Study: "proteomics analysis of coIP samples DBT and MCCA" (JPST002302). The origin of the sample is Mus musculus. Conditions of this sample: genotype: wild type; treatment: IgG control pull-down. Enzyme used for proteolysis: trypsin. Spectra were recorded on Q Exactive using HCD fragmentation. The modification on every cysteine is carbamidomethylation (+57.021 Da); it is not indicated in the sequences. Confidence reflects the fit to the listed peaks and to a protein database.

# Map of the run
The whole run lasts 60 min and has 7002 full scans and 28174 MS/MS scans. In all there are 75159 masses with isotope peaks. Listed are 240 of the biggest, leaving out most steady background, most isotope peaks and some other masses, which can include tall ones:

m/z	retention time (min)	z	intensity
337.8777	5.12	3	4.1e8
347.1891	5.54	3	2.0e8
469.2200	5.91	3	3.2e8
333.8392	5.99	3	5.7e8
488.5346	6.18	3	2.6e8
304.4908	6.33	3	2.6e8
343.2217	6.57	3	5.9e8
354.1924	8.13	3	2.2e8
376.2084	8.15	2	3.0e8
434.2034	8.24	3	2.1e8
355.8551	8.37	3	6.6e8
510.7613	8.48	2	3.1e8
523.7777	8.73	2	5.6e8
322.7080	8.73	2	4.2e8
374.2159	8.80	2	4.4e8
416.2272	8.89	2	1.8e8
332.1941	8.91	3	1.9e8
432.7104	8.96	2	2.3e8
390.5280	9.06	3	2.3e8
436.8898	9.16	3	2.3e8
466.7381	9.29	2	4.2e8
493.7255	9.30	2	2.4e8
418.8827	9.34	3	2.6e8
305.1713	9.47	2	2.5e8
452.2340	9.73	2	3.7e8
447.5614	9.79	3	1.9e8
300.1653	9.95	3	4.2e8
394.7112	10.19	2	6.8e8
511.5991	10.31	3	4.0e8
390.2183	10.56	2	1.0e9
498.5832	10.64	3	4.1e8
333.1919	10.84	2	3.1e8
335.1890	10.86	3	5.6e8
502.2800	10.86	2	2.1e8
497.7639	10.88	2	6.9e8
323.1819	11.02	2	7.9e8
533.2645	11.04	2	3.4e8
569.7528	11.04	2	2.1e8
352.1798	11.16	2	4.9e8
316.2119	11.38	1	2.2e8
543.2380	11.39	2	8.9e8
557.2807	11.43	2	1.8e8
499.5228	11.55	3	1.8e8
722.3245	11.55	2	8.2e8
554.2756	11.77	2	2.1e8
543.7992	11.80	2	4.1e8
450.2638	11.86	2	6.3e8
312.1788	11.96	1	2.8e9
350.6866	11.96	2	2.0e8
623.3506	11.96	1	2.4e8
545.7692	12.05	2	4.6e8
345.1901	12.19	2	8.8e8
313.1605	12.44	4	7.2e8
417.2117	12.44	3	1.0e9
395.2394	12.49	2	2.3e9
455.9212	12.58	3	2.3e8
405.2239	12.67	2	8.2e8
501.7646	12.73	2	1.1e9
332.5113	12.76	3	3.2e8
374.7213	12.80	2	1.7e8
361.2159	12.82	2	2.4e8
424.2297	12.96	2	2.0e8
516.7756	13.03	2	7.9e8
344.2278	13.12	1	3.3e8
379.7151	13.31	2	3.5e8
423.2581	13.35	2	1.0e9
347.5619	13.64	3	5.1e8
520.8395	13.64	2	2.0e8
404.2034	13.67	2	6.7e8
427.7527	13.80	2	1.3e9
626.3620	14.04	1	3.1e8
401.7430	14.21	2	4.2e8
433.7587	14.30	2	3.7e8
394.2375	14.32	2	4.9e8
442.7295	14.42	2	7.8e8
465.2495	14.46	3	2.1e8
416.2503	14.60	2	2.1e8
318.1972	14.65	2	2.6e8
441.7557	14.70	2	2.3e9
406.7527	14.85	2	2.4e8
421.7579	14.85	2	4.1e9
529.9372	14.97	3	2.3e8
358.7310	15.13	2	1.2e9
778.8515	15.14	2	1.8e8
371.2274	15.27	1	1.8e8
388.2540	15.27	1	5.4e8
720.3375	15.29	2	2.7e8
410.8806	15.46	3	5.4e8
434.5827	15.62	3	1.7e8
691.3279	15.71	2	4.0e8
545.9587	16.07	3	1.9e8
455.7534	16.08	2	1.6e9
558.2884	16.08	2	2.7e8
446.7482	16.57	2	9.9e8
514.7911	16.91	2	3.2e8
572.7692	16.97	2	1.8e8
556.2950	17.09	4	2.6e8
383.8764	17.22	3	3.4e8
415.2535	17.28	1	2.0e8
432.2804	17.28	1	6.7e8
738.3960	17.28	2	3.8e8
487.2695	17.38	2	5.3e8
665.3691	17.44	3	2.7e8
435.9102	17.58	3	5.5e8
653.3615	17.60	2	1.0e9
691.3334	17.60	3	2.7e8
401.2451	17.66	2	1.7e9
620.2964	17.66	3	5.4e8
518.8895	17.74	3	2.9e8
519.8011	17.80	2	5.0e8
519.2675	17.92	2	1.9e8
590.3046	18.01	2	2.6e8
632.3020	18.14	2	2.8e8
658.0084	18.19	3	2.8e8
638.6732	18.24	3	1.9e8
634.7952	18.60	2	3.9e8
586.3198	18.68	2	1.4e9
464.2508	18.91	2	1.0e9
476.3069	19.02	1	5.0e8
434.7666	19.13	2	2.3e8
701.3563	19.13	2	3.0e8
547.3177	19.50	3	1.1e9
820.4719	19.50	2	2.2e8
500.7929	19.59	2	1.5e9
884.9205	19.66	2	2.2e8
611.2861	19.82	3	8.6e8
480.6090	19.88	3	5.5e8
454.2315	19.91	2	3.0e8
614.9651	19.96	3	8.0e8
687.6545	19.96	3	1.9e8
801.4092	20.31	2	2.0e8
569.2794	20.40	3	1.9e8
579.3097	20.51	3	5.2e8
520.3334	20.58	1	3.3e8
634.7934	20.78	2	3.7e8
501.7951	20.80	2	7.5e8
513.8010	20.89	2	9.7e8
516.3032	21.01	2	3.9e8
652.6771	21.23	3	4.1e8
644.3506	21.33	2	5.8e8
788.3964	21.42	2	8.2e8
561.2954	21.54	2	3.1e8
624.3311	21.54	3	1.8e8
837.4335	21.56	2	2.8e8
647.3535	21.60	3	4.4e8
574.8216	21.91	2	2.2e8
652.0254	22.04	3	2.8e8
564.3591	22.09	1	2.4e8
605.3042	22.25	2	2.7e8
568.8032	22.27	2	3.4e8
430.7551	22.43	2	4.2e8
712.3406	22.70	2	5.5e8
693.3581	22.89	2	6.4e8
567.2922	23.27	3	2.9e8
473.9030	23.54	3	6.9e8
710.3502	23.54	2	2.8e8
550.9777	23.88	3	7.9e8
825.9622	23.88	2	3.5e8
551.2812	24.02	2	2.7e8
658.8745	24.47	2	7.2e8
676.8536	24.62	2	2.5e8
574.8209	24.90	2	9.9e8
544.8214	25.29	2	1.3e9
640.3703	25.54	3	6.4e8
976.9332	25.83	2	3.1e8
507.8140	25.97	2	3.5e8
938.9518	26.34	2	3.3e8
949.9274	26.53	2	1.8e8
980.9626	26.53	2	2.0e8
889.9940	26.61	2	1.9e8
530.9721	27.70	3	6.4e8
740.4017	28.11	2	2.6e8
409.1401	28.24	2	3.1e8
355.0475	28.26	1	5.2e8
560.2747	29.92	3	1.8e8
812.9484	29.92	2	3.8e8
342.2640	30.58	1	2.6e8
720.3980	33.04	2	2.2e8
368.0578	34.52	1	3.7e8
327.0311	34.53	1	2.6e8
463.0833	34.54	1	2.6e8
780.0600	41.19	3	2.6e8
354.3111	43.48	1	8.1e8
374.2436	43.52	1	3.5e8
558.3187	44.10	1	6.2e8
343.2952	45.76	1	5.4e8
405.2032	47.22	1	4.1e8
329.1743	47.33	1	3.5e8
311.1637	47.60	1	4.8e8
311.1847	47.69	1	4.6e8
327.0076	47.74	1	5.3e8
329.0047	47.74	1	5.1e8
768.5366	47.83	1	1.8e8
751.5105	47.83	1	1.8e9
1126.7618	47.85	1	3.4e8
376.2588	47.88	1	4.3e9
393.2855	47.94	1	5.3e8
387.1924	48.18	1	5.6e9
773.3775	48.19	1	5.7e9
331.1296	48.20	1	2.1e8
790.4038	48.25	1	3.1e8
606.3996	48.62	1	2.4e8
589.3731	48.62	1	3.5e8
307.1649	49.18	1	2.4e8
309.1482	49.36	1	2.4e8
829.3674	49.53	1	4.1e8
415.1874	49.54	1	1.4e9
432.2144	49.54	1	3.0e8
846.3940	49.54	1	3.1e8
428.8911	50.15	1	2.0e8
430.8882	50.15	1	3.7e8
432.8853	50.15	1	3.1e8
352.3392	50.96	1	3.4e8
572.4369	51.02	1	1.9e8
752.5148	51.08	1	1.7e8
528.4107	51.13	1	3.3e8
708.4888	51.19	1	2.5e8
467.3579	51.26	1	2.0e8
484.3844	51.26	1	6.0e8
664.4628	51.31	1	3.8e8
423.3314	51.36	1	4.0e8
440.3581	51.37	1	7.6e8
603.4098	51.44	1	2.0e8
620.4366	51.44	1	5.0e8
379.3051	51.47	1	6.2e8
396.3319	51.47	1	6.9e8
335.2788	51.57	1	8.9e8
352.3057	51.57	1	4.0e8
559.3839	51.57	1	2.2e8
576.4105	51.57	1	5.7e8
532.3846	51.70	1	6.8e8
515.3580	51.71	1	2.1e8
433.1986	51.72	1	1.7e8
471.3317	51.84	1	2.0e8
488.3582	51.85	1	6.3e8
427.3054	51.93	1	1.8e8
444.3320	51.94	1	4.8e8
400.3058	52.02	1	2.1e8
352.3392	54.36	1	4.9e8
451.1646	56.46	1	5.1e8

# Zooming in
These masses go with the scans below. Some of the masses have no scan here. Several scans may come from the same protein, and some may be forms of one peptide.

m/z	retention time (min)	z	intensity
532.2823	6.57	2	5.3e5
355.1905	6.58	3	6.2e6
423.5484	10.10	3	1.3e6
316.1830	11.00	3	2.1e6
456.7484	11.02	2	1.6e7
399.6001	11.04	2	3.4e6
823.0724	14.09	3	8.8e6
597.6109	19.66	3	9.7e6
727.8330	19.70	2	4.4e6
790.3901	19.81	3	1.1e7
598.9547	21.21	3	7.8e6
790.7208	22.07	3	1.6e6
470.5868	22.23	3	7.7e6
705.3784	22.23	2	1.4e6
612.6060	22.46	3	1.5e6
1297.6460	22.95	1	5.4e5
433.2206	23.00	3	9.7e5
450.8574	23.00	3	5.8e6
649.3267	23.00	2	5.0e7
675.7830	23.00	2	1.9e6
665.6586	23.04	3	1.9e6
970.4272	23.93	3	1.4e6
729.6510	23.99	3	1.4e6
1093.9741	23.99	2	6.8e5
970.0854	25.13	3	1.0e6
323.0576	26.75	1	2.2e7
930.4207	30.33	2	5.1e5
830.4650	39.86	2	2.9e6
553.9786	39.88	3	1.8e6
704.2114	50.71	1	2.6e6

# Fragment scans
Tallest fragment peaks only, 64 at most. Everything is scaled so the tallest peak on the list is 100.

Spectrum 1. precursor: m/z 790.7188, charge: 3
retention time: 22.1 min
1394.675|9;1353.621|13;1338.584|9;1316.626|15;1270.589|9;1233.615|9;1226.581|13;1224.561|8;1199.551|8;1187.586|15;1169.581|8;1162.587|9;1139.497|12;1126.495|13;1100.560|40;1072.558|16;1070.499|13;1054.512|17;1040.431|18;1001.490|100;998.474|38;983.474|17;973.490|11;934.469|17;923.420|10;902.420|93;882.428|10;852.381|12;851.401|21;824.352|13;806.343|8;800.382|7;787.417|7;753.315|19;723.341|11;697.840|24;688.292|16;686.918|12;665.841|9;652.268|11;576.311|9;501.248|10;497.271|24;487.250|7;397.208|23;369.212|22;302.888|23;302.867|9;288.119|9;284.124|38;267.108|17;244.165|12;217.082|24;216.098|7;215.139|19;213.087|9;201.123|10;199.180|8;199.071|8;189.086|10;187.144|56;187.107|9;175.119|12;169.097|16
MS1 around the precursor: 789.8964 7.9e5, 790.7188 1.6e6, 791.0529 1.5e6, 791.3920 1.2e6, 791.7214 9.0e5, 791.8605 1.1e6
Hits:
1. TIETRDGEVVSEATQ[Deamidated]QQHEVL 35%
2. TIETRDGEVVSEATQQ[Deamidated]QHEVL 30%
3. TIETRDGEVVSEATQQQ[Deamidated]HEVL 30%
Localization is not certain.
From: Desmin (Des, P31001)
Identified fragments, taking the likeliest candidate:
169.10 → int VS-H2O
187.11 → int VS
187.14 → a2
189.09 → int SE-CO
199.07 → int SE-H2O
215.14 → b2
217.08 → int SE
267.11 → int HE
288.12 → int SEA
497.27 → y4
501.25 → b9(2+)
800.38 → b15-H2O(2+)
882.43 → y7
902.42 → b8
973.49 → a9
983.47 → y8
1001.49 → b9
1054.51 → y9
1070.50 → b19(2+)
1072.56 → a10
1100.56 → b10
1169.58 → b11-H2O
1187.59 → b11
1270.59 → y11
1316.63 → b12

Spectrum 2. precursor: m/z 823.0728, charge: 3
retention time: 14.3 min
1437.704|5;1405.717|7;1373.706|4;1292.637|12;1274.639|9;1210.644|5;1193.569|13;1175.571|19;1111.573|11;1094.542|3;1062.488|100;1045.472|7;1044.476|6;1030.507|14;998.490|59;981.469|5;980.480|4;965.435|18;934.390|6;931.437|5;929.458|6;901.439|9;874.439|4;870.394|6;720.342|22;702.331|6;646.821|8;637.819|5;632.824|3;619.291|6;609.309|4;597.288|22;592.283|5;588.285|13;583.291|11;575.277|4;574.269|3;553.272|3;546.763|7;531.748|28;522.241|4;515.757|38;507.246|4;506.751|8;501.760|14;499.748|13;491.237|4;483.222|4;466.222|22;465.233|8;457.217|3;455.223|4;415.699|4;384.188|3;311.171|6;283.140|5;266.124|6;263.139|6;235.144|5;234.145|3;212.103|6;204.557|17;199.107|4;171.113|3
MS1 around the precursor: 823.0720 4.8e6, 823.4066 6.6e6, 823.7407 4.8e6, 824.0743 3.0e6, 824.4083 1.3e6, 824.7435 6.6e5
Hits: unknown

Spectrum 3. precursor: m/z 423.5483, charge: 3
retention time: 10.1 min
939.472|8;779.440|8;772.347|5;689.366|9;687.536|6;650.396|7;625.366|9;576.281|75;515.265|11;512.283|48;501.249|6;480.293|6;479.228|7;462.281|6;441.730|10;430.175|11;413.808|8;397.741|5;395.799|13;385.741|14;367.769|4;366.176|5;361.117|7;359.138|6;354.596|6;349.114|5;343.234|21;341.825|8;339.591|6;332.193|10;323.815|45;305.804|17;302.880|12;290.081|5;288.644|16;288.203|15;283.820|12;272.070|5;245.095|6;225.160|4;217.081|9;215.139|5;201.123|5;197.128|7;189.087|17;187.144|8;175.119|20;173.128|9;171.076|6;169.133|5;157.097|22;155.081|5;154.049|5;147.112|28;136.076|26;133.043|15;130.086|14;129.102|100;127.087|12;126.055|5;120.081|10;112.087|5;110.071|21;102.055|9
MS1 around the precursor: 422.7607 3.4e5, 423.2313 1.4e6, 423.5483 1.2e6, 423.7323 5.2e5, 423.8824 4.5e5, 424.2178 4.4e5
Hits:
1. ISECEAVHPVK 90%
From: Malonyl-CoA decarboxylase, mitochondrial (Mlycd, Q99J39)
Identified fragments:
102.06 → E immonium
110.07 → H immonium
129.10 → y1-H2O
130.09 → y1-NH3
133.04 → C(cam) immonium
147.11 → y1
173.13 → a2
201.12 → b2
343.23 → y3
462.28 → y4-H2O
480.29 → y4
650.40 → y6
779.44 → y7
939.47 → y8

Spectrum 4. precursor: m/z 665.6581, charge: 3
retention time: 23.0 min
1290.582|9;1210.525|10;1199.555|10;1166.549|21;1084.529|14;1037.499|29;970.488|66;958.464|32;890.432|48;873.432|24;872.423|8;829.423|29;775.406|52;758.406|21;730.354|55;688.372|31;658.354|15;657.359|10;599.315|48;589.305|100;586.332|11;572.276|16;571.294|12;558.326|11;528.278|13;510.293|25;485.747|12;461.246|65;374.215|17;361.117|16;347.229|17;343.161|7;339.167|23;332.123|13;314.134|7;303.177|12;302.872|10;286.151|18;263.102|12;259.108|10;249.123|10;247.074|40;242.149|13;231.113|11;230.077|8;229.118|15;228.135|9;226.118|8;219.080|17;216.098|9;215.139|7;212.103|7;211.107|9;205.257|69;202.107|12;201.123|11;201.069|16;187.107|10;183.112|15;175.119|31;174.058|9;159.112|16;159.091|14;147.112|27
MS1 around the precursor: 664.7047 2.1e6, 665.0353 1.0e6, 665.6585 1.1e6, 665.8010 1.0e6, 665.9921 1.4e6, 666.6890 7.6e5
Hits:
1. KN[Deamidated]GVQAMVEFDSVQSAQR 70%
2. KNGVQ[Deamidated]AMVEFDSVQSAQR 20%
Localization is not certain.
From: Heterogeneous nuclear ribonucleoprotein L (Hnrnpl, Q8R081)
Identified fragments, taking the likeliest candidate:
159.11 → int SV-CO
175.12 → y1
187.11 → int SV
201.12 → int VE-CO
211.11 → int VE-H2O
216.10 → int QS
226.12 → b2-H2O
228.14 → int VQ
229.12 → int VE
263.10 → int FD
286.15 → y2-NH3
303.18 → y2
374.22 → y3
461.25 → y4
528.28 → b5
571.29 → y5-H2O
572.28 → y5-NH3
589.31 → y5
599.32 → b6
688.37 → y6
730.35 → b7
775.41 → y7
829.42 → b8
872.42 → y8-H2O
890.43 → y8
958.46 → b9
1037.50 → y9
1166.55 → y10

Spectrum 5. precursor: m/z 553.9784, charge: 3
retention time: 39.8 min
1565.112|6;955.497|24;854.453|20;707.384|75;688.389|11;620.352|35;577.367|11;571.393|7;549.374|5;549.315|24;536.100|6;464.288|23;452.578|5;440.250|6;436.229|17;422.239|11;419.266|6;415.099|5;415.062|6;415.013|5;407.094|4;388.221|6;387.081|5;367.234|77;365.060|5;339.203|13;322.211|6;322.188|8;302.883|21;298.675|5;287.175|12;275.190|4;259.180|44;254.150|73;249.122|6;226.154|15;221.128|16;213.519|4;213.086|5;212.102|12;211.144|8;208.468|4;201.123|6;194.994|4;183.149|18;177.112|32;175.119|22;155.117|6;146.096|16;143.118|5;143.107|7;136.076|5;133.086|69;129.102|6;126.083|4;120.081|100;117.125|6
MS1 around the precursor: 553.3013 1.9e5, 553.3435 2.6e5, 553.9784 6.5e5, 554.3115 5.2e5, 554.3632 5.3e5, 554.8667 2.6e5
Hits:
1. [Delta:H(2)C(2)]-INLPIQTFSALNFR 90%
From: Desmin (Des, P31001)
Identified fragments:
120.08 → F immonium
175.12 → y1
183.15 → int LP-CO
211.14 → int LP
221.13 → int TF-CO
226.15 → a2
249.12 → int TF
254.15 → b2
322.19 → y2
339.20 → int PIQ
367.23 → b3
436.23 → y3
440.25 → int PIQT
464.29 → b4
549.32 → y4
549.37 → a5
577.37 → b5
620.35 → y5
707.38 → y6
854.45 → y7
955.50 → y8

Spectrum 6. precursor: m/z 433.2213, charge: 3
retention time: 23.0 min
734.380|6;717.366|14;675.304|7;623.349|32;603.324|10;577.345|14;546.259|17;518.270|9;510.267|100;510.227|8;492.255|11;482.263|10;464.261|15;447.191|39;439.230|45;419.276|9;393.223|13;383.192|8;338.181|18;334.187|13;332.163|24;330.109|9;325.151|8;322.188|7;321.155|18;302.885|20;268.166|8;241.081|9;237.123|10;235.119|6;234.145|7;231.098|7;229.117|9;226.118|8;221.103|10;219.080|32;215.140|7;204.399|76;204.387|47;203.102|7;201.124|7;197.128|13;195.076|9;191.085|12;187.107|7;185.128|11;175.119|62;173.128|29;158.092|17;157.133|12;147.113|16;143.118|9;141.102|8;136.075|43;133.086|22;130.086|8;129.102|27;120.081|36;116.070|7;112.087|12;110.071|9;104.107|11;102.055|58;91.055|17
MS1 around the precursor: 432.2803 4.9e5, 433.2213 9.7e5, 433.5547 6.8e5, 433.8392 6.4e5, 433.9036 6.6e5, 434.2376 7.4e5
Hits:
1. M[Oxidation]ALDVEIATYR 99%
From: Desmin (Des, P31001)
Identified fragments:
102.06 → E immonium
112.09 → R-NH3 immonium
136.08 → Y immonium
157.13 → int AL-CO
158.09 → y1-NH3
175.12 → y1
185.13 → int AL
191.09 → a2
201.12 → int LD-CO
219.08 → b2
229.12 → int LD
268.17 → b3-CH4SO
321.16 → y2-NH3
332.16 → b3
338.18 → y2
383.19 → b4-CH4SO
439.23 → y3
447.19 → b4
482.26 → b5-CH4SO
492.26 → y4-H2O
510.27 → y4
546.26 → b5
623.35 → y5
675.30 → b6
734.38 → y6-H2O

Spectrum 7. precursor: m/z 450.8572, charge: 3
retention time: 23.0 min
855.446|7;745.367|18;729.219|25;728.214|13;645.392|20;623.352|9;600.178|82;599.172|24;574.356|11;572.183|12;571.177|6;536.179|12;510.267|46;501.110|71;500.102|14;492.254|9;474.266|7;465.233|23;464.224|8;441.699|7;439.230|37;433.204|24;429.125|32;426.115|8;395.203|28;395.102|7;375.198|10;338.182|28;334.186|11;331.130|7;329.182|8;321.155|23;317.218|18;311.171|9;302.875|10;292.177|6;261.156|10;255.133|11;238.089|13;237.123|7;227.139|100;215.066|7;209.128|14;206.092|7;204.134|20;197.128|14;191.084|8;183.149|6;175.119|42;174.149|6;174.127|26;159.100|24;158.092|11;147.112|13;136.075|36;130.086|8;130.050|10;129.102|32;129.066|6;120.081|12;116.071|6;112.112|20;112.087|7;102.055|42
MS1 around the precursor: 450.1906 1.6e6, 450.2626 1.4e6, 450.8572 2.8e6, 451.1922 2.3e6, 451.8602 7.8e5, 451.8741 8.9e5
Compared with scan 6, the neutral mass is about 52.91 Da heavier. The peaks in common include scan 6's y1, y2, y3, y4 and y5. Moved by the same mass: that scan's b4 to 500.10, b5 to 599.17, b6 to 728.21.
Hits:
1. M[Oxidation]ALDVEIATYR and an iron(III) ion in place of three protons (+52.911 Da), position not fixed by the fragments 90%
From: Desmin (Des, P31001)
Identified fragments:
102.06 → E immonium
112.09 → R-NH3 immonium
136.08 → Y immonium
158.09 → y1-NH3
175.12 → y1
191.08 → a2
321.16 → y2-NH3
338.18 → y2
439.23 → y3
492.25 → y4-H2O
500.10 → b4
510.27 → y4
571.18 → a5
599.17 → b5
623.35 → y5
728.21 → b6

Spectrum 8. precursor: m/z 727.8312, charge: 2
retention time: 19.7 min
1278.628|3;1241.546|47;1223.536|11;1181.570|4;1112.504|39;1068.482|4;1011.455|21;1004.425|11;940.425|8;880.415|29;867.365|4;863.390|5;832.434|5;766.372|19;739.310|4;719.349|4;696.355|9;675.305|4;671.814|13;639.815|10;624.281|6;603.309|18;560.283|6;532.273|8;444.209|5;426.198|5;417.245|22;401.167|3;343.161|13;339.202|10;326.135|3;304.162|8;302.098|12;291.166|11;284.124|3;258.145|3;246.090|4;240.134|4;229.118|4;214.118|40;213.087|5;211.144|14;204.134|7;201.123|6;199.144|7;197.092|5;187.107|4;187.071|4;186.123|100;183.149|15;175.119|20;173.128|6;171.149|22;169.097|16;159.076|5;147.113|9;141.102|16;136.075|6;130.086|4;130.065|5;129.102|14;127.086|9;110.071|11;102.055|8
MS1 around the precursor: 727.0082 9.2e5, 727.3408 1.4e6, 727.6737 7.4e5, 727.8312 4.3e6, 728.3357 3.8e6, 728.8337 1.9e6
Hits:
1. NVETMNYADIER 99%
From: Dihydrolipoyllysine-residue succinyltransferase component of 2-oxoglutarate dehydrogenase complex, mitochondrial (Dlst, Q9D2G2)
Identified fragments:
102.06 → E immonium
136.08 → Y immonium
159.08 → int AD-CO
175.12 → y1
186.12 → a2
187.07 → int AD
197.09 → b2-NH3
201.12 → int VE-CO
214.12 → b2
229.12 → int VE
246.09 → int MN
304.16 → y2
326.14 → b3-NH3
343.16 → b3
417.25 → y3
426.20 → b4-H2O
444.21 → b4
532.27 → y4
603.31 → y5
766.37 → y6
863.39 → y7-NH3
880.42 → y7
1011.46 → y8
1112.50 → y9
1223.54 → y10-H2O
1241.55 → y10

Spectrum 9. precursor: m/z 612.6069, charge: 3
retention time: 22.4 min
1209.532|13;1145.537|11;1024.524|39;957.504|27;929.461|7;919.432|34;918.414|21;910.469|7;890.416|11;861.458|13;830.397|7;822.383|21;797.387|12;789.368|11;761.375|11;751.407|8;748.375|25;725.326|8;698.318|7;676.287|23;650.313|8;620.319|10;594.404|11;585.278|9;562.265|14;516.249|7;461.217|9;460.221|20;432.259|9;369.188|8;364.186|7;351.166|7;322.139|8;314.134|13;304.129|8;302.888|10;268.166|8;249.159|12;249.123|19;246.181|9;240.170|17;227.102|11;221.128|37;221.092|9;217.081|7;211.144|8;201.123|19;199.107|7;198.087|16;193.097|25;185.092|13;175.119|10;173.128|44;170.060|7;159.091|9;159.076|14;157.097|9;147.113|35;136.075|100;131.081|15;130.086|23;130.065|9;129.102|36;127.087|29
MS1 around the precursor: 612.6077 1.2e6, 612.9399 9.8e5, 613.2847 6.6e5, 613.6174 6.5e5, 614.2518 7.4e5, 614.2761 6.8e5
Hits:
1. ASGYTFTDYNM[Oxidation]HWVK 90%
From: Ig heavy chain V region 108A (Igh-VJ558, P01758)
Identified fragments:
129.10 → y1-H2O
130.09 → y1-NH3
131.08 → a2
136.08 → Y immonium
147.11 → y1
159.08 → b2
159.09 → W immonium
198.09 → b3-H2O
246.18 → y2
304.13 → int GYT-H2O
322.14 → int GYT
432.26 → y3
830.40 → y6
929.46 → y7-CH4SO
1145.54 → y9-CH4SO
1209.53 → y9

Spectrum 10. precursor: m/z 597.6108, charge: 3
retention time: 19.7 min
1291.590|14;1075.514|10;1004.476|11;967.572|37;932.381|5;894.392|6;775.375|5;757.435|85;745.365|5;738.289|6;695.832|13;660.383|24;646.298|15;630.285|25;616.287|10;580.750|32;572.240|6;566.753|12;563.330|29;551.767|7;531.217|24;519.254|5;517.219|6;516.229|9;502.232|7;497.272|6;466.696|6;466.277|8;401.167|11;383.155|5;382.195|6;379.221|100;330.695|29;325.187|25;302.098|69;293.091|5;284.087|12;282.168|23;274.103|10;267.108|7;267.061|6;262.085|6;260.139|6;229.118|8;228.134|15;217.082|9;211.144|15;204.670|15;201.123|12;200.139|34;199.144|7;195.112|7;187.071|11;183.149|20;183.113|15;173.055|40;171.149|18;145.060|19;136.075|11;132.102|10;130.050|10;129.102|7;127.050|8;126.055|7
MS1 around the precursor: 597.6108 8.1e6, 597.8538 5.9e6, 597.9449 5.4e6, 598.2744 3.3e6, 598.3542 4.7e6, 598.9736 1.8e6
Hits:
1. DGEVVSEATQQQHEVL + a sodium ion in place of a proton (+21.982 Da) (site open) 90%
From: Desmin (Des, P31001)
Identified fragments:
132.10 → y1
145.06 → a2
173.06 → b2
274.10 → a3
284.09 → b3-H2O
302.10 → b3
382.20 → y3
383.16 → b4-H2O
401.17 → b4
519.25 → y4
630.29 → y5-NH3
646.30 → y11(2+)
695.83 → y12(2+)
745.37 → y13(2+)
775.38 → y6
1004.48 → y8
1075.51 → y9
1291.59 → y11

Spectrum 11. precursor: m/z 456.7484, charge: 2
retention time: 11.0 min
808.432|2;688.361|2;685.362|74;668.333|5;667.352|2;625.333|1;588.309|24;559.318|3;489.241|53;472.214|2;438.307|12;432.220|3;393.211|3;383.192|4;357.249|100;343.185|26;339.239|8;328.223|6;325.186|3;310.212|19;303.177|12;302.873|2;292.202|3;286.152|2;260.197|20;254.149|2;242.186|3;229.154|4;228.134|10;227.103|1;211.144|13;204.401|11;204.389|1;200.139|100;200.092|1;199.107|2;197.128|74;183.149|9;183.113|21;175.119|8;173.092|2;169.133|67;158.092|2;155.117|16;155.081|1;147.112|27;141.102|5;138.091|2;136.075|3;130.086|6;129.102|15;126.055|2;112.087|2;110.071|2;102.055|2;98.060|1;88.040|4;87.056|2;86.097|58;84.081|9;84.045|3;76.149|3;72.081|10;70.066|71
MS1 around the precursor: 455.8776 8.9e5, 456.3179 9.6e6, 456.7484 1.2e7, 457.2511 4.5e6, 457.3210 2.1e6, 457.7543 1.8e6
Hits:
1. NLPVGEAGR 99%
From: Catalase (Cat, P24270)
Identified fragments:
70.07 → P immonium
72.08 → V immonium
84.05 → E-H2O immonium
86.10 → L/I immonium
87.06 → a1
102.06 → E immonium
112.09 → R-NH3 immonium
158.09 → y1-NH3
169.13 → int PV-CO
175.12 → y1
183.15 → int LP-CO
197.13 → int PV
200.14 → a2
211.14 → int LP
228.13 → b2
254.15 → int PVG
286.15 → y3-NH3
303.18 → y3
310.21 → int LPV
325.19 → b3
343.19 → y7(2+)
383.19 → int PVGE
432.22 → y4
472.21 → y5-NH3
489.24 → y5
588.31 → y6
667.35 → y7-H2O
668.33 → y7-NH3
685.36 → y7

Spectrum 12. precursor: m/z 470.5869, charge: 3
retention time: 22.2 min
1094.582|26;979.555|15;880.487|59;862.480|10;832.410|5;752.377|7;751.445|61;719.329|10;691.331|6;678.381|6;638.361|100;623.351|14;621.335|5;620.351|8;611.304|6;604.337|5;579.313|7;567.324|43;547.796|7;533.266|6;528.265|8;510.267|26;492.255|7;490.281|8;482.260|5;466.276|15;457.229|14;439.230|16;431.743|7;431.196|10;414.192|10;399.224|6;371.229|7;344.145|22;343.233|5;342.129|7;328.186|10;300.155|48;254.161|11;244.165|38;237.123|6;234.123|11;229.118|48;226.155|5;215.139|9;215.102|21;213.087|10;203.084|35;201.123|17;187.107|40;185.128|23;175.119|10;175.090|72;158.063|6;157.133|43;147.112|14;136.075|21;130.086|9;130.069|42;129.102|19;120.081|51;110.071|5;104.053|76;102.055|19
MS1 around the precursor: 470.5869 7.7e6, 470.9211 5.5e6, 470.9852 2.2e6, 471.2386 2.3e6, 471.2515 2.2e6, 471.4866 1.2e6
Hits:
1. MALDVEIATYRK 99%
From: Desmin (Des, P31001)
Identified fragments:
102.06 → E immonium
104.05 → M immonium
129.10 → y1-H2O
130.09 → y1-NH3
136.08 → Y immonium
147.11 → y1
157.13 → int AL-CO
175.09 → a2
185.13 → int AL
187.11 → int DV-CO
201.12 → int LD-CO
203.08 → b2
215.10 → int DV
229.12 → int LD
300.16 → int ALD
328.19 → int LDV
344.15 → int DVE
399.22 → int ALDV
431.20 → b4
431.74 → y7-H2O(2+)
457.23 → int LDVE
466.28 → y3
490.28 → y8(2+)
492.26 → int ATYR
547.80 → y9(2+)
567.32 → y4
604.34 → y10(2+)
620.35 → y5-H2O
621.34 → y5-NH3
638.36 → y5
751.45 → y6
862.48 → y7-H2O
880.49 → y7
979.56 → y8
1094.58 → y9

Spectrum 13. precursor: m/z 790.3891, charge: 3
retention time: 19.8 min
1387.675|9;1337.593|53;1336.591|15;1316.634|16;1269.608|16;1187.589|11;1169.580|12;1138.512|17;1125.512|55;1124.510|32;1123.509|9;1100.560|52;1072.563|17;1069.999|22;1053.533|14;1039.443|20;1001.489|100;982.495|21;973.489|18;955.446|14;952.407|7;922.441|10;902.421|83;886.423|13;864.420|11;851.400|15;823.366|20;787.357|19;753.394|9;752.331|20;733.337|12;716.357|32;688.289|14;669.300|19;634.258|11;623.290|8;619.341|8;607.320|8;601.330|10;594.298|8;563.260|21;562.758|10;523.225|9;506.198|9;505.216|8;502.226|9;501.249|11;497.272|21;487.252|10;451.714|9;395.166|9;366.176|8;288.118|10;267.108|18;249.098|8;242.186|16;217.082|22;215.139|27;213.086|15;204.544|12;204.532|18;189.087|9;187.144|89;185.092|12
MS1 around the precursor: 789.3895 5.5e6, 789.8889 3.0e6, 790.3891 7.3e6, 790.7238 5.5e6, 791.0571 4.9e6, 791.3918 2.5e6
Hits:
1. TIETRDGEVVSEATQQQHEVL 99%
From: Desmin (Des, P31001)
Identified fragments:
187.14 → a2
189.09 → int SE-CO
215.14 → b2
217.08 → int SE
249.10 → int HE-H2O
267.11 → int HE
288.12 → int SEA
366.18 → int HEV
395.17 → int QHE
451.71 → b8(2+)
497.27 → y4
501.25 → b9(2+)
502.23 → int ETRD
523.23 → int QQHE
594.30 → b11(2+)
601.33 → b5
607.32 → y5-H2O
716.36 → b6
753.39 → y6
864.42 → y7-NH3
902.42 → b8
973.49 → a9
982.50 → y8
1001.49 → b9
1053.53 → y9
1070.00 → b19(2+)
1072.56 → a10
1100.56 → b10
1169.58 → b11-H2O
1187.59 → b11
1269.61 → y11
1316.63 → b12
1387.68 → b13

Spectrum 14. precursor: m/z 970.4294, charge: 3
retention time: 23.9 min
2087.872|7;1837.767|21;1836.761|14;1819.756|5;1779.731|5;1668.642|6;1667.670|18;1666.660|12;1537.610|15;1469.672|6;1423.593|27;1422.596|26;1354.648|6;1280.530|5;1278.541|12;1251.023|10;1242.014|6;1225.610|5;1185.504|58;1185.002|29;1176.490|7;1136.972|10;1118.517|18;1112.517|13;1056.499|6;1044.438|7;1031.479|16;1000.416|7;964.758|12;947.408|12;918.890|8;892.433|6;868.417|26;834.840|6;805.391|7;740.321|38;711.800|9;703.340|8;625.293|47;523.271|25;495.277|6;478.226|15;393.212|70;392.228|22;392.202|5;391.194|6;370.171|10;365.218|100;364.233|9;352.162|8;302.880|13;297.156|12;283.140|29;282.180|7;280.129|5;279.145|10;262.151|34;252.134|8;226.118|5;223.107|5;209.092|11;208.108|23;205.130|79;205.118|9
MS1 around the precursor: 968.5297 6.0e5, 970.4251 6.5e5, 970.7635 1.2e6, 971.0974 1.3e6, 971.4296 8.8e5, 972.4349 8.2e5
Hits:
1. QPAIMPGQSYGLEDGSCSYKDFSESR 99%
From: Heterogeneous nuclear ribonucleoprotein L (Hnrnpl, Q8R081)
Identified fragments:
208.11 → b2-H2O
209.09 → b2-NH3
226.12 → b2
262.15 → y2
279.15 → b3-H2O
280.13 → b3-NH3
282.18 → int PAI
283.14 → int PGQ
297.16 → b3
370.17 → int PGQS
391.19 → y3
392.23 → b4-H2O
393.21 → b4-NH3
478.23 → y4
523.27 → b5-H2O
625.29 → y5
711.80 → y12(2+)
740.32 → y6
868.42 → y7
892.43 → b9-H2O
918.89 → y16(2+)
964.76 → precursor-NH3(3+)
1000.42 → y17(2+)
1031.48 → y8
1112.52 → b11-H2O
1118.52 → y9
1176.49 → y21-NH3(2+)
1185.00 → y21(2+)
1185.50 → y21(2+)+i
1225.61 → b12-H2O
1242.01 → y22-NH3(2+)
1278.54 → y10
1354.65 → b13-H2O
1422.60 → y12
1423.59 → y12+i
1469.67 → b14-H2O
1537.61 → y13
1666.66 → y14
1667.67 → y14+i
1819.76 → y16-NH3
1836.76 → y16
1837.77 → y16+i

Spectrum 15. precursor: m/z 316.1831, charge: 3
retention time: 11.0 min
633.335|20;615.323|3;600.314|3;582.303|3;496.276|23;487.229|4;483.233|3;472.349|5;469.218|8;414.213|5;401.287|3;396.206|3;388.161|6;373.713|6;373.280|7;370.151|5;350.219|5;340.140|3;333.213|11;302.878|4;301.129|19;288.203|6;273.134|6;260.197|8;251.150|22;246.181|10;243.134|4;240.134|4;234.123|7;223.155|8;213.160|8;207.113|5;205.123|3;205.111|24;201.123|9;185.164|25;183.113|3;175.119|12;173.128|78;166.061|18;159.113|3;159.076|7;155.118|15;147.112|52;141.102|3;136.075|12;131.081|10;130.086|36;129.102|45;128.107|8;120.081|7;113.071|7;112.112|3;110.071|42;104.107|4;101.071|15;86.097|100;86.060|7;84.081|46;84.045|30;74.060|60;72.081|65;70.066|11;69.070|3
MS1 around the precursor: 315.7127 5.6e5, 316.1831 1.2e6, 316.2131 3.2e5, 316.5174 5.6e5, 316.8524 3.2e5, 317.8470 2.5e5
Hits:
1. TVIHYSVK 99%
From: Cysteine sulfinic acid decarboxylase (Csad, Q9DBE0)
Identified fragments:
72.08 → V immonium
74.06 → y1(2+)
84.08 → K-NH3 immonium
86.10 → L/I immonium
110.07 → H immonium
129.10 → y1-H2O
130.09 → y1-NH3
136.08 → Y immonium
147.11 → y1
173.13 → a2
183.11 → b2-H2O
185.16 → int VI-CO
201.12 → b2
213.16 → int VI
223.16 → int IH-CO
246.18 → y2
251.15 → int IH
273.13 → int HY-CO
301.13 → int HY
333.21 → y3
350.22 → int VIH
370.15 → int HYS-H2O
373.71 → y6(2+)
388.16 → int HYS
414.21 → int IHY
487.23 → int HYSV
496.28 → y4
615.32 → y5-H2O
633.34 → y5

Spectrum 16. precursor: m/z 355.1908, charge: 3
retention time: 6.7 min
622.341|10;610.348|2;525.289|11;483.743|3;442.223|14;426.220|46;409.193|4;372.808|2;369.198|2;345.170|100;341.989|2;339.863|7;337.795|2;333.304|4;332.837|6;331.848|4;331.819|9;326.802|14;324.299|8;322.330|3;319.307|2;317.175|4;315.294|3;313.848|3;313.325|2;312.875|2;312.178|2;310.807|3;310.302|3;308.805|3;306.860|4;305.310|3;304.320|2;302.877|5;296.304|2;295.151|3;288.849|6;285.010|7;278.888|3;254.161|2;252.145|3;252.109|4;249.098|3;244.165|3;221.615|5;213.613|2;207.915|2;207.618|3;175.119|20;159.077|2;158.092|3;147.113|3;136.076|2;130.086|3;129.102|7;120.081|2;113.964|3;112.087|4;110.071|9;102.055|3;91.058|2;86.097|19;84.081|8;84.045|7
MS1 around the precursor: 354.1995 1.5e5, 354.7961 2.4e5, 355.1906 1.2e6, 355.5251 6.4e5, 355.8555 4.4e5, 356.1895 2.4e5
Hits:
1. RMGPPVGGHR 99%
From: Heterogeneous nuclear ribonucleoprotein L (Hnrnpl, Q8R081)
Identified fragments:
110.07 → H immonium
112.09 → R-NH3 immonium
158.09 → y1-NH3
175.12 → y1
213.61 → y4(2+)
221.62 → b4(2+)
252.11 → int GGH
295.15 → y2-NH3
312.18 → y2
317.18 → a3
345.17 → b3
369.20 → y3
409.19 → y4-NH3
426.22 → y4
442.22 → b4
525.29 → y5
622.34 → y6

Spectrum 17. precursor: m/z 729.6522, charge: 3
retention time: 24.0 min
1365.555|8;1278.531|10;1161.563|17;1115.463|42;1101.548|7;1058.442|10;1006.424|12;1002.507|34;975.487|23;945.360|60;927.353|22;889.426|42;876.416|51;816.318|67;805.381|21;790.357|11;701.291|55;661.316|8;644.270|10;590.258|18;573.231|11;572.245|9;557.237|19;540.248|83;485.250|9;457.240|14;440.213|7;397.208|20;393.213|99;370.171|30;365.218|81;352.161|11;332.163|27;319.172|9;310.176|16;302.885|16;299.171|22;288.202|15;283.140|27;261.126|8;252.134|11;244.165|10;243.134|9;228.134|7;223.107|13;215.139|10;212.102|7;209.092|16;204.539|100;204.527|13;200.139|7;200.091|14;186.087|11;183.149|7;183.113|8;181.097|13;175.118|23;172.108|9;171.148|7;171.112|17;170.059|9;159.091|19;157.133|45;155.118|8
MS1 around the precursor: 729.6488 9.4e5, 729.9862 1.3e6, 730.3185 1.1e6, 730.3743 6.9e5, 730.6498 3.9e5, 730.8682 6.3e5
Hits:
1. [Gln->pyro-Glu]-QPAIM[Oxidation]PGQSYGLEDGSCSYK 99%
From: Heterogeneous nuclear ribonucleoprotein L (Hnrnpl, Q8R081)
Identified fragments:
181.10 → a2
209.09 → b2
252.13 → a3
283.14 → int PGQ
310.18 → y2
332.16 → int AIM[Oxidation]
365.22 → a4
370.17 → int PGQS
393.21 → b4
397.21 → y3
540.25 → b5
557.24 → y4
590.26 → int PGQSYG
644.27 → y5
701.29 → y6
816.32 → y7
927.35 → y8-H2O
945.36 → y8
1058.44 → y9
1115.46 → y10
1278.53 → y11
1365.56 → y12

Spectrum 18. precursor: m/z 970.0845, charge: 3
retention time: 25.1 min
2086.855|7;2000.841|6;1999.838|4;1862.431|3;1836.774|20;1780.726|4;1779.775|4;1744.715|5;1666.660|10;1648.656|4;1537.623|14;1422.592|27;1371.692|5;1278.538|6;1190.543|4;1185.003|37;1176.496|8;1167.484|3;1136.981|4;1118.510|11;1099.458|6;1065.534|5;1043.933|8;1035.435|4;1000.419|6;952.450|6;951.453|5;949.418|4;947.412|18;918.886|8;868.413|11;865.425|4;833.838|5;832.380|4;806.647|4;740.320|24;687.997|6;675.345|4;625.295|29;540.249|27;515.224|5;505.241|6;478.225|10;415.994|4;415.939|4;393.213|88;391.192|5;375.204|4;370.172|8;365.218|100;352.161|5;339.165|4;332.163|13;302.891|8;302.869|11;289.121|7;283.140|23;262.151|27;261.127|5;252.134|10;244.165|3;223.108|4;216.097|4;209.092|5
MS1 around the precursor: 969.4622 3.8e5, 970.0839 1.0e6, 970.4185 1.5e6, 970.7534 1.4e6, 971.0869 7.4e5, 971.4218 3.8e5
Compared with scan 17, this peptide measures about 721.30 Da heavier. The peaks in common include scan 17's b2, b4 and b5. Shifted by that mass: that scan's y3 to 1118.51 (y9 here), y4 to 1278.54 (y10 here), y6 to 1422.59 (y12 here), y7 to 1537.62 (y13 here), y8 to 1666.66 (y14 here).
Hits:
1. [Gln->pyro-Glu]-QPAIM[Oxidation]PGQSYGLEDGSCSYKDFSESR 99%
From: Heterogeneous nuclear ribonucleoprotein L (Hnrnpl, Q8R081)
Identified fragments:
209.09 → b2
216.10 → int QS
252.13 → a3
261.13 → int IM[Oxidation]
262.15 → y2
283.14 → int PGQ
332.16 → int AIM[Oxidation]
365.22 → a4
370.17 → int PGQS
375.20 → b4-H2O
391.19 → y3
393.21 → b4
478.23 → y4
540.25 → b5
625.30 → y5
740.32 → y6
833.84 → y14(2+)
868.41 → y7
918.89 → y16(2+)
1000.42 → y17(2+)
1043.93 → y18(2+)
1099.46 → y19-NH3(2+)
1118.51 → y9
1176.50 → y21-NH3(2+)
1185.00 → y21(2+)
1278.54 → y10
1422.59 → y12
1537.62 → y13
1648.66 → y14-H2O
1666.66 → y14
1836.77 → y16
1999.84 → y17
2000.84 → y17+i
2086.86 → y18

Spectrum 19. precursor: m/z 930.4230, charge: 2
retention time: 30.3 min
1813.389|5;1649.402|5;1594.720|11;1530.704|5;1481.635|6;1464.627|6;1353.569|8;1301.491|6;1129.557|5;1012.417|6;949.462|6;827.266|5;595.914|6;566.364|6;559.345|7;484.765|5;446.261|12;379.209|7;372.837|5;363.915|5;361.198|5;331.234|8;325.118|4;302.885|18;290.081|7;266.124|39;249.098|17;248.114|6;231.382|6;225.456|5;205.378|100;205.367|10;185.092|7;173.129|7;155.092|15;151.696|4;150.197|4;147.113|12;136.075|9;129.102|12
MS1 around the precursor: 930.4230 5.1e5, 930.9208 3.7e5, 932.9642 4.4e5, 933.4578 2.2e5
Hits: no confident match

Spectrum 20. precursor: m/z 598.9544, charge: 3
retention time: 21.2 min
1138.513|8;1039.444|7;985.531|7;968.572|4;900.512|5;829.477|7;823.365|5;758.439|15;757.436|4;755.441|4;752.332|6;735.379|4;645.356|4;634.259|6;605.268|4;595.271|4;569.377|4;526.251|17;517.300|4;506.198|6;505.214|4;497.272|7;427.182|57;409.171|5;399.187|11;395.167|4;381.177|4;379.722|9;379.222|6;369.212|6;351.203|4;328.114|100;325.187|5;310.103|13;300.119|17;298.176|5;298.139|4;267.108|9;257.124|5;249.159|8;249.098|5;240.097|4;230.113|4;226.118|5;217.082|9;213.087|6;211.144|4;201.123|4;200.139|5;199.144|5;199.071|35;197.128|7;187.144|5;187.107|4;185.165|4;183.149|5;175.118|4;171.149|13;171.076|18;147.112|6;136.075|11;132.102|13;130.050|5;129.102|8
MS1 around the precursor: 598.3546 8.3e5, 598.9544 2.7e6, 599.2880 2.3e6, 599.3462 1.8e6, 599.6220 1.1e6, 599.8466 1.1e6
Hits:
1. [Delta:H(2)C(2)]-DGEVVSEATQQQHEVL 40%
From: Desmin (Des, P31001), if the peptide is right
Identified fragments:
132.10 → y1
171.08 → a2
171.15 → int VV-CO
187.11 → int VS
199.07 → b2
199.14 → int VV
217.08 → int SE
230.11 → int TQ
249.10 → int HE-H2O
257.12 → int QQ
267.11 → int HE
300.12 → a3
310.10 → b3-H2O
328.11 → b3
395.17 → int QHE
399.19 → a4
409.17 → b4-H2O
427.18 → b4
497.27 → y4
526.25 → b5
595.27 → b6-H2O
735.38 → y6-H2O

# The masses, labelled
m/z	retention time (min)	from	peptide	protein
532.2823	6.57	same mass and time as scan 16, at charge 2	RMGPPVGGHR	Hnrnpl
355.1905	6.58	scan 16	RMGPPVGGHR	Hnrnpl
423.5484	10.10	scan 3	ISECEAVHPVK	Mlycd
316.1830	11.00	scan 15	TVIHYSVK	Csad
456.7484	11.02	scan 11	NLPVGEAGR	Cat
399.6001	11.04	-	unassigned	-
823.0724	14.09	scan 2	unassigned	-
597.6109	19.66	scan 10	DGEVVSEATQQQHEVL, carrying a sodium ion in place of a proton (+21.982 Da) at an undetermined site	Des
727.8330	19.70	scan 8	NVETMNYADIER	Dlst
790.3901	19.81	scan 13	TIETRDGEVVSEATQQQHEVL	Des
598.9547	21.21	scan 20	[Delta:H(2)C(2)]-DGEVVSEATQQQHEVL (only a guess)	Des, if the peptide is right
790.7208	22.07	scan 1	TIETRDGEVVSEATQ[Deamidated]QQHEVL (site uncertain)	Des
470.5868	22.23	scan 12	MALDVEIATYRK	Des
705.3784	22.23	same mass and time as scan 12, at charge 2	MALDVEIATYRK	Des
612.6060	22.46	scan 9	ASGYTFTDYNM[Oxidation]HWVK	Igh-VJ558
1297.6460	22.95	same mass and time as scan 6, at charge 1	M[Oxidation]ALDVEIATYR	Des
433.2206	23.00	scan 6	M[Oxidation]ALDVEIATYR	Des
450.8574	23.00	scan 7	M[Oxidation]ALDVEIATYR + an iron(III) ion in place of three protons (+52.911 Da) (site open)	Des
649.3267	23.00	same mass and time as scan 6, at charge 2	M[Oxidation]ALDVEIATYR	Des
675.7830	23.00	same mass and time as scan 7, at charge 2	M[Oxidation]ALDVEIATYR and an iron(III) ion in place of three protons (+52.911 Da), position not fixed by the fragments	Des
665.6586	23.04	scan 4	KN[Deamidated]GVQAMVEFDSVQSAQR (site uncertain)	Hnrnpl
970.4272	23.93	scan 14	QPAIMPGQSYGLEDGSCSYKDFSESR	Hnrnpl
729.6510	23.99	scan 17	[Gln->pyro-Glu]-QPAIM[Oxidation]PGQSYGLEDGSCSYK	Hnrnpl
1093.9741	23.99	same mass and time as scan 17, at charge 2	[Gln->pyro-Glu]-QPAIM[Oxidation]PGQSYGLEDGSCSYK	Hnrnpl
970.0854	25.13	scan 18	[Gln->pyro-Glu]-QPAIM[Oxidation]PGQSYGLEDGSCSYKDFSESR	Hnrnpl
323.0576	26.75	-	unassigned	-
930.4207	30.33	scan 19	unassigned	-
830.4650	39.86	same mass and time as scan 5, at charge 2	[Delta:H(2)C(2)]-INLPIQTFSALNFR	Des
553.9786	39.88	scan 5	[Delta:H(2)C(2)]-INLPIQTFSALNFR	Des
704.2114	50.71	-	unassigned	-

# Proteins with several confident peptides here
- Scans 1, 5, 6, 7, 10, 12 and 13: 5 peptides of Desmin (Des, P31001). These scans cover residues 395-406, 415-428 and 449-469 of its 469 residues. Scan 20 may belong here too.
- Scans 4, 14, 16, 17 and 18: 4 peptides of Heterogeneous nuclear ribonucleoprotein L (Hnrnpl, Q8R081). These scans cover residues 226-243, 341-350 and 453-478 of its 586 residues.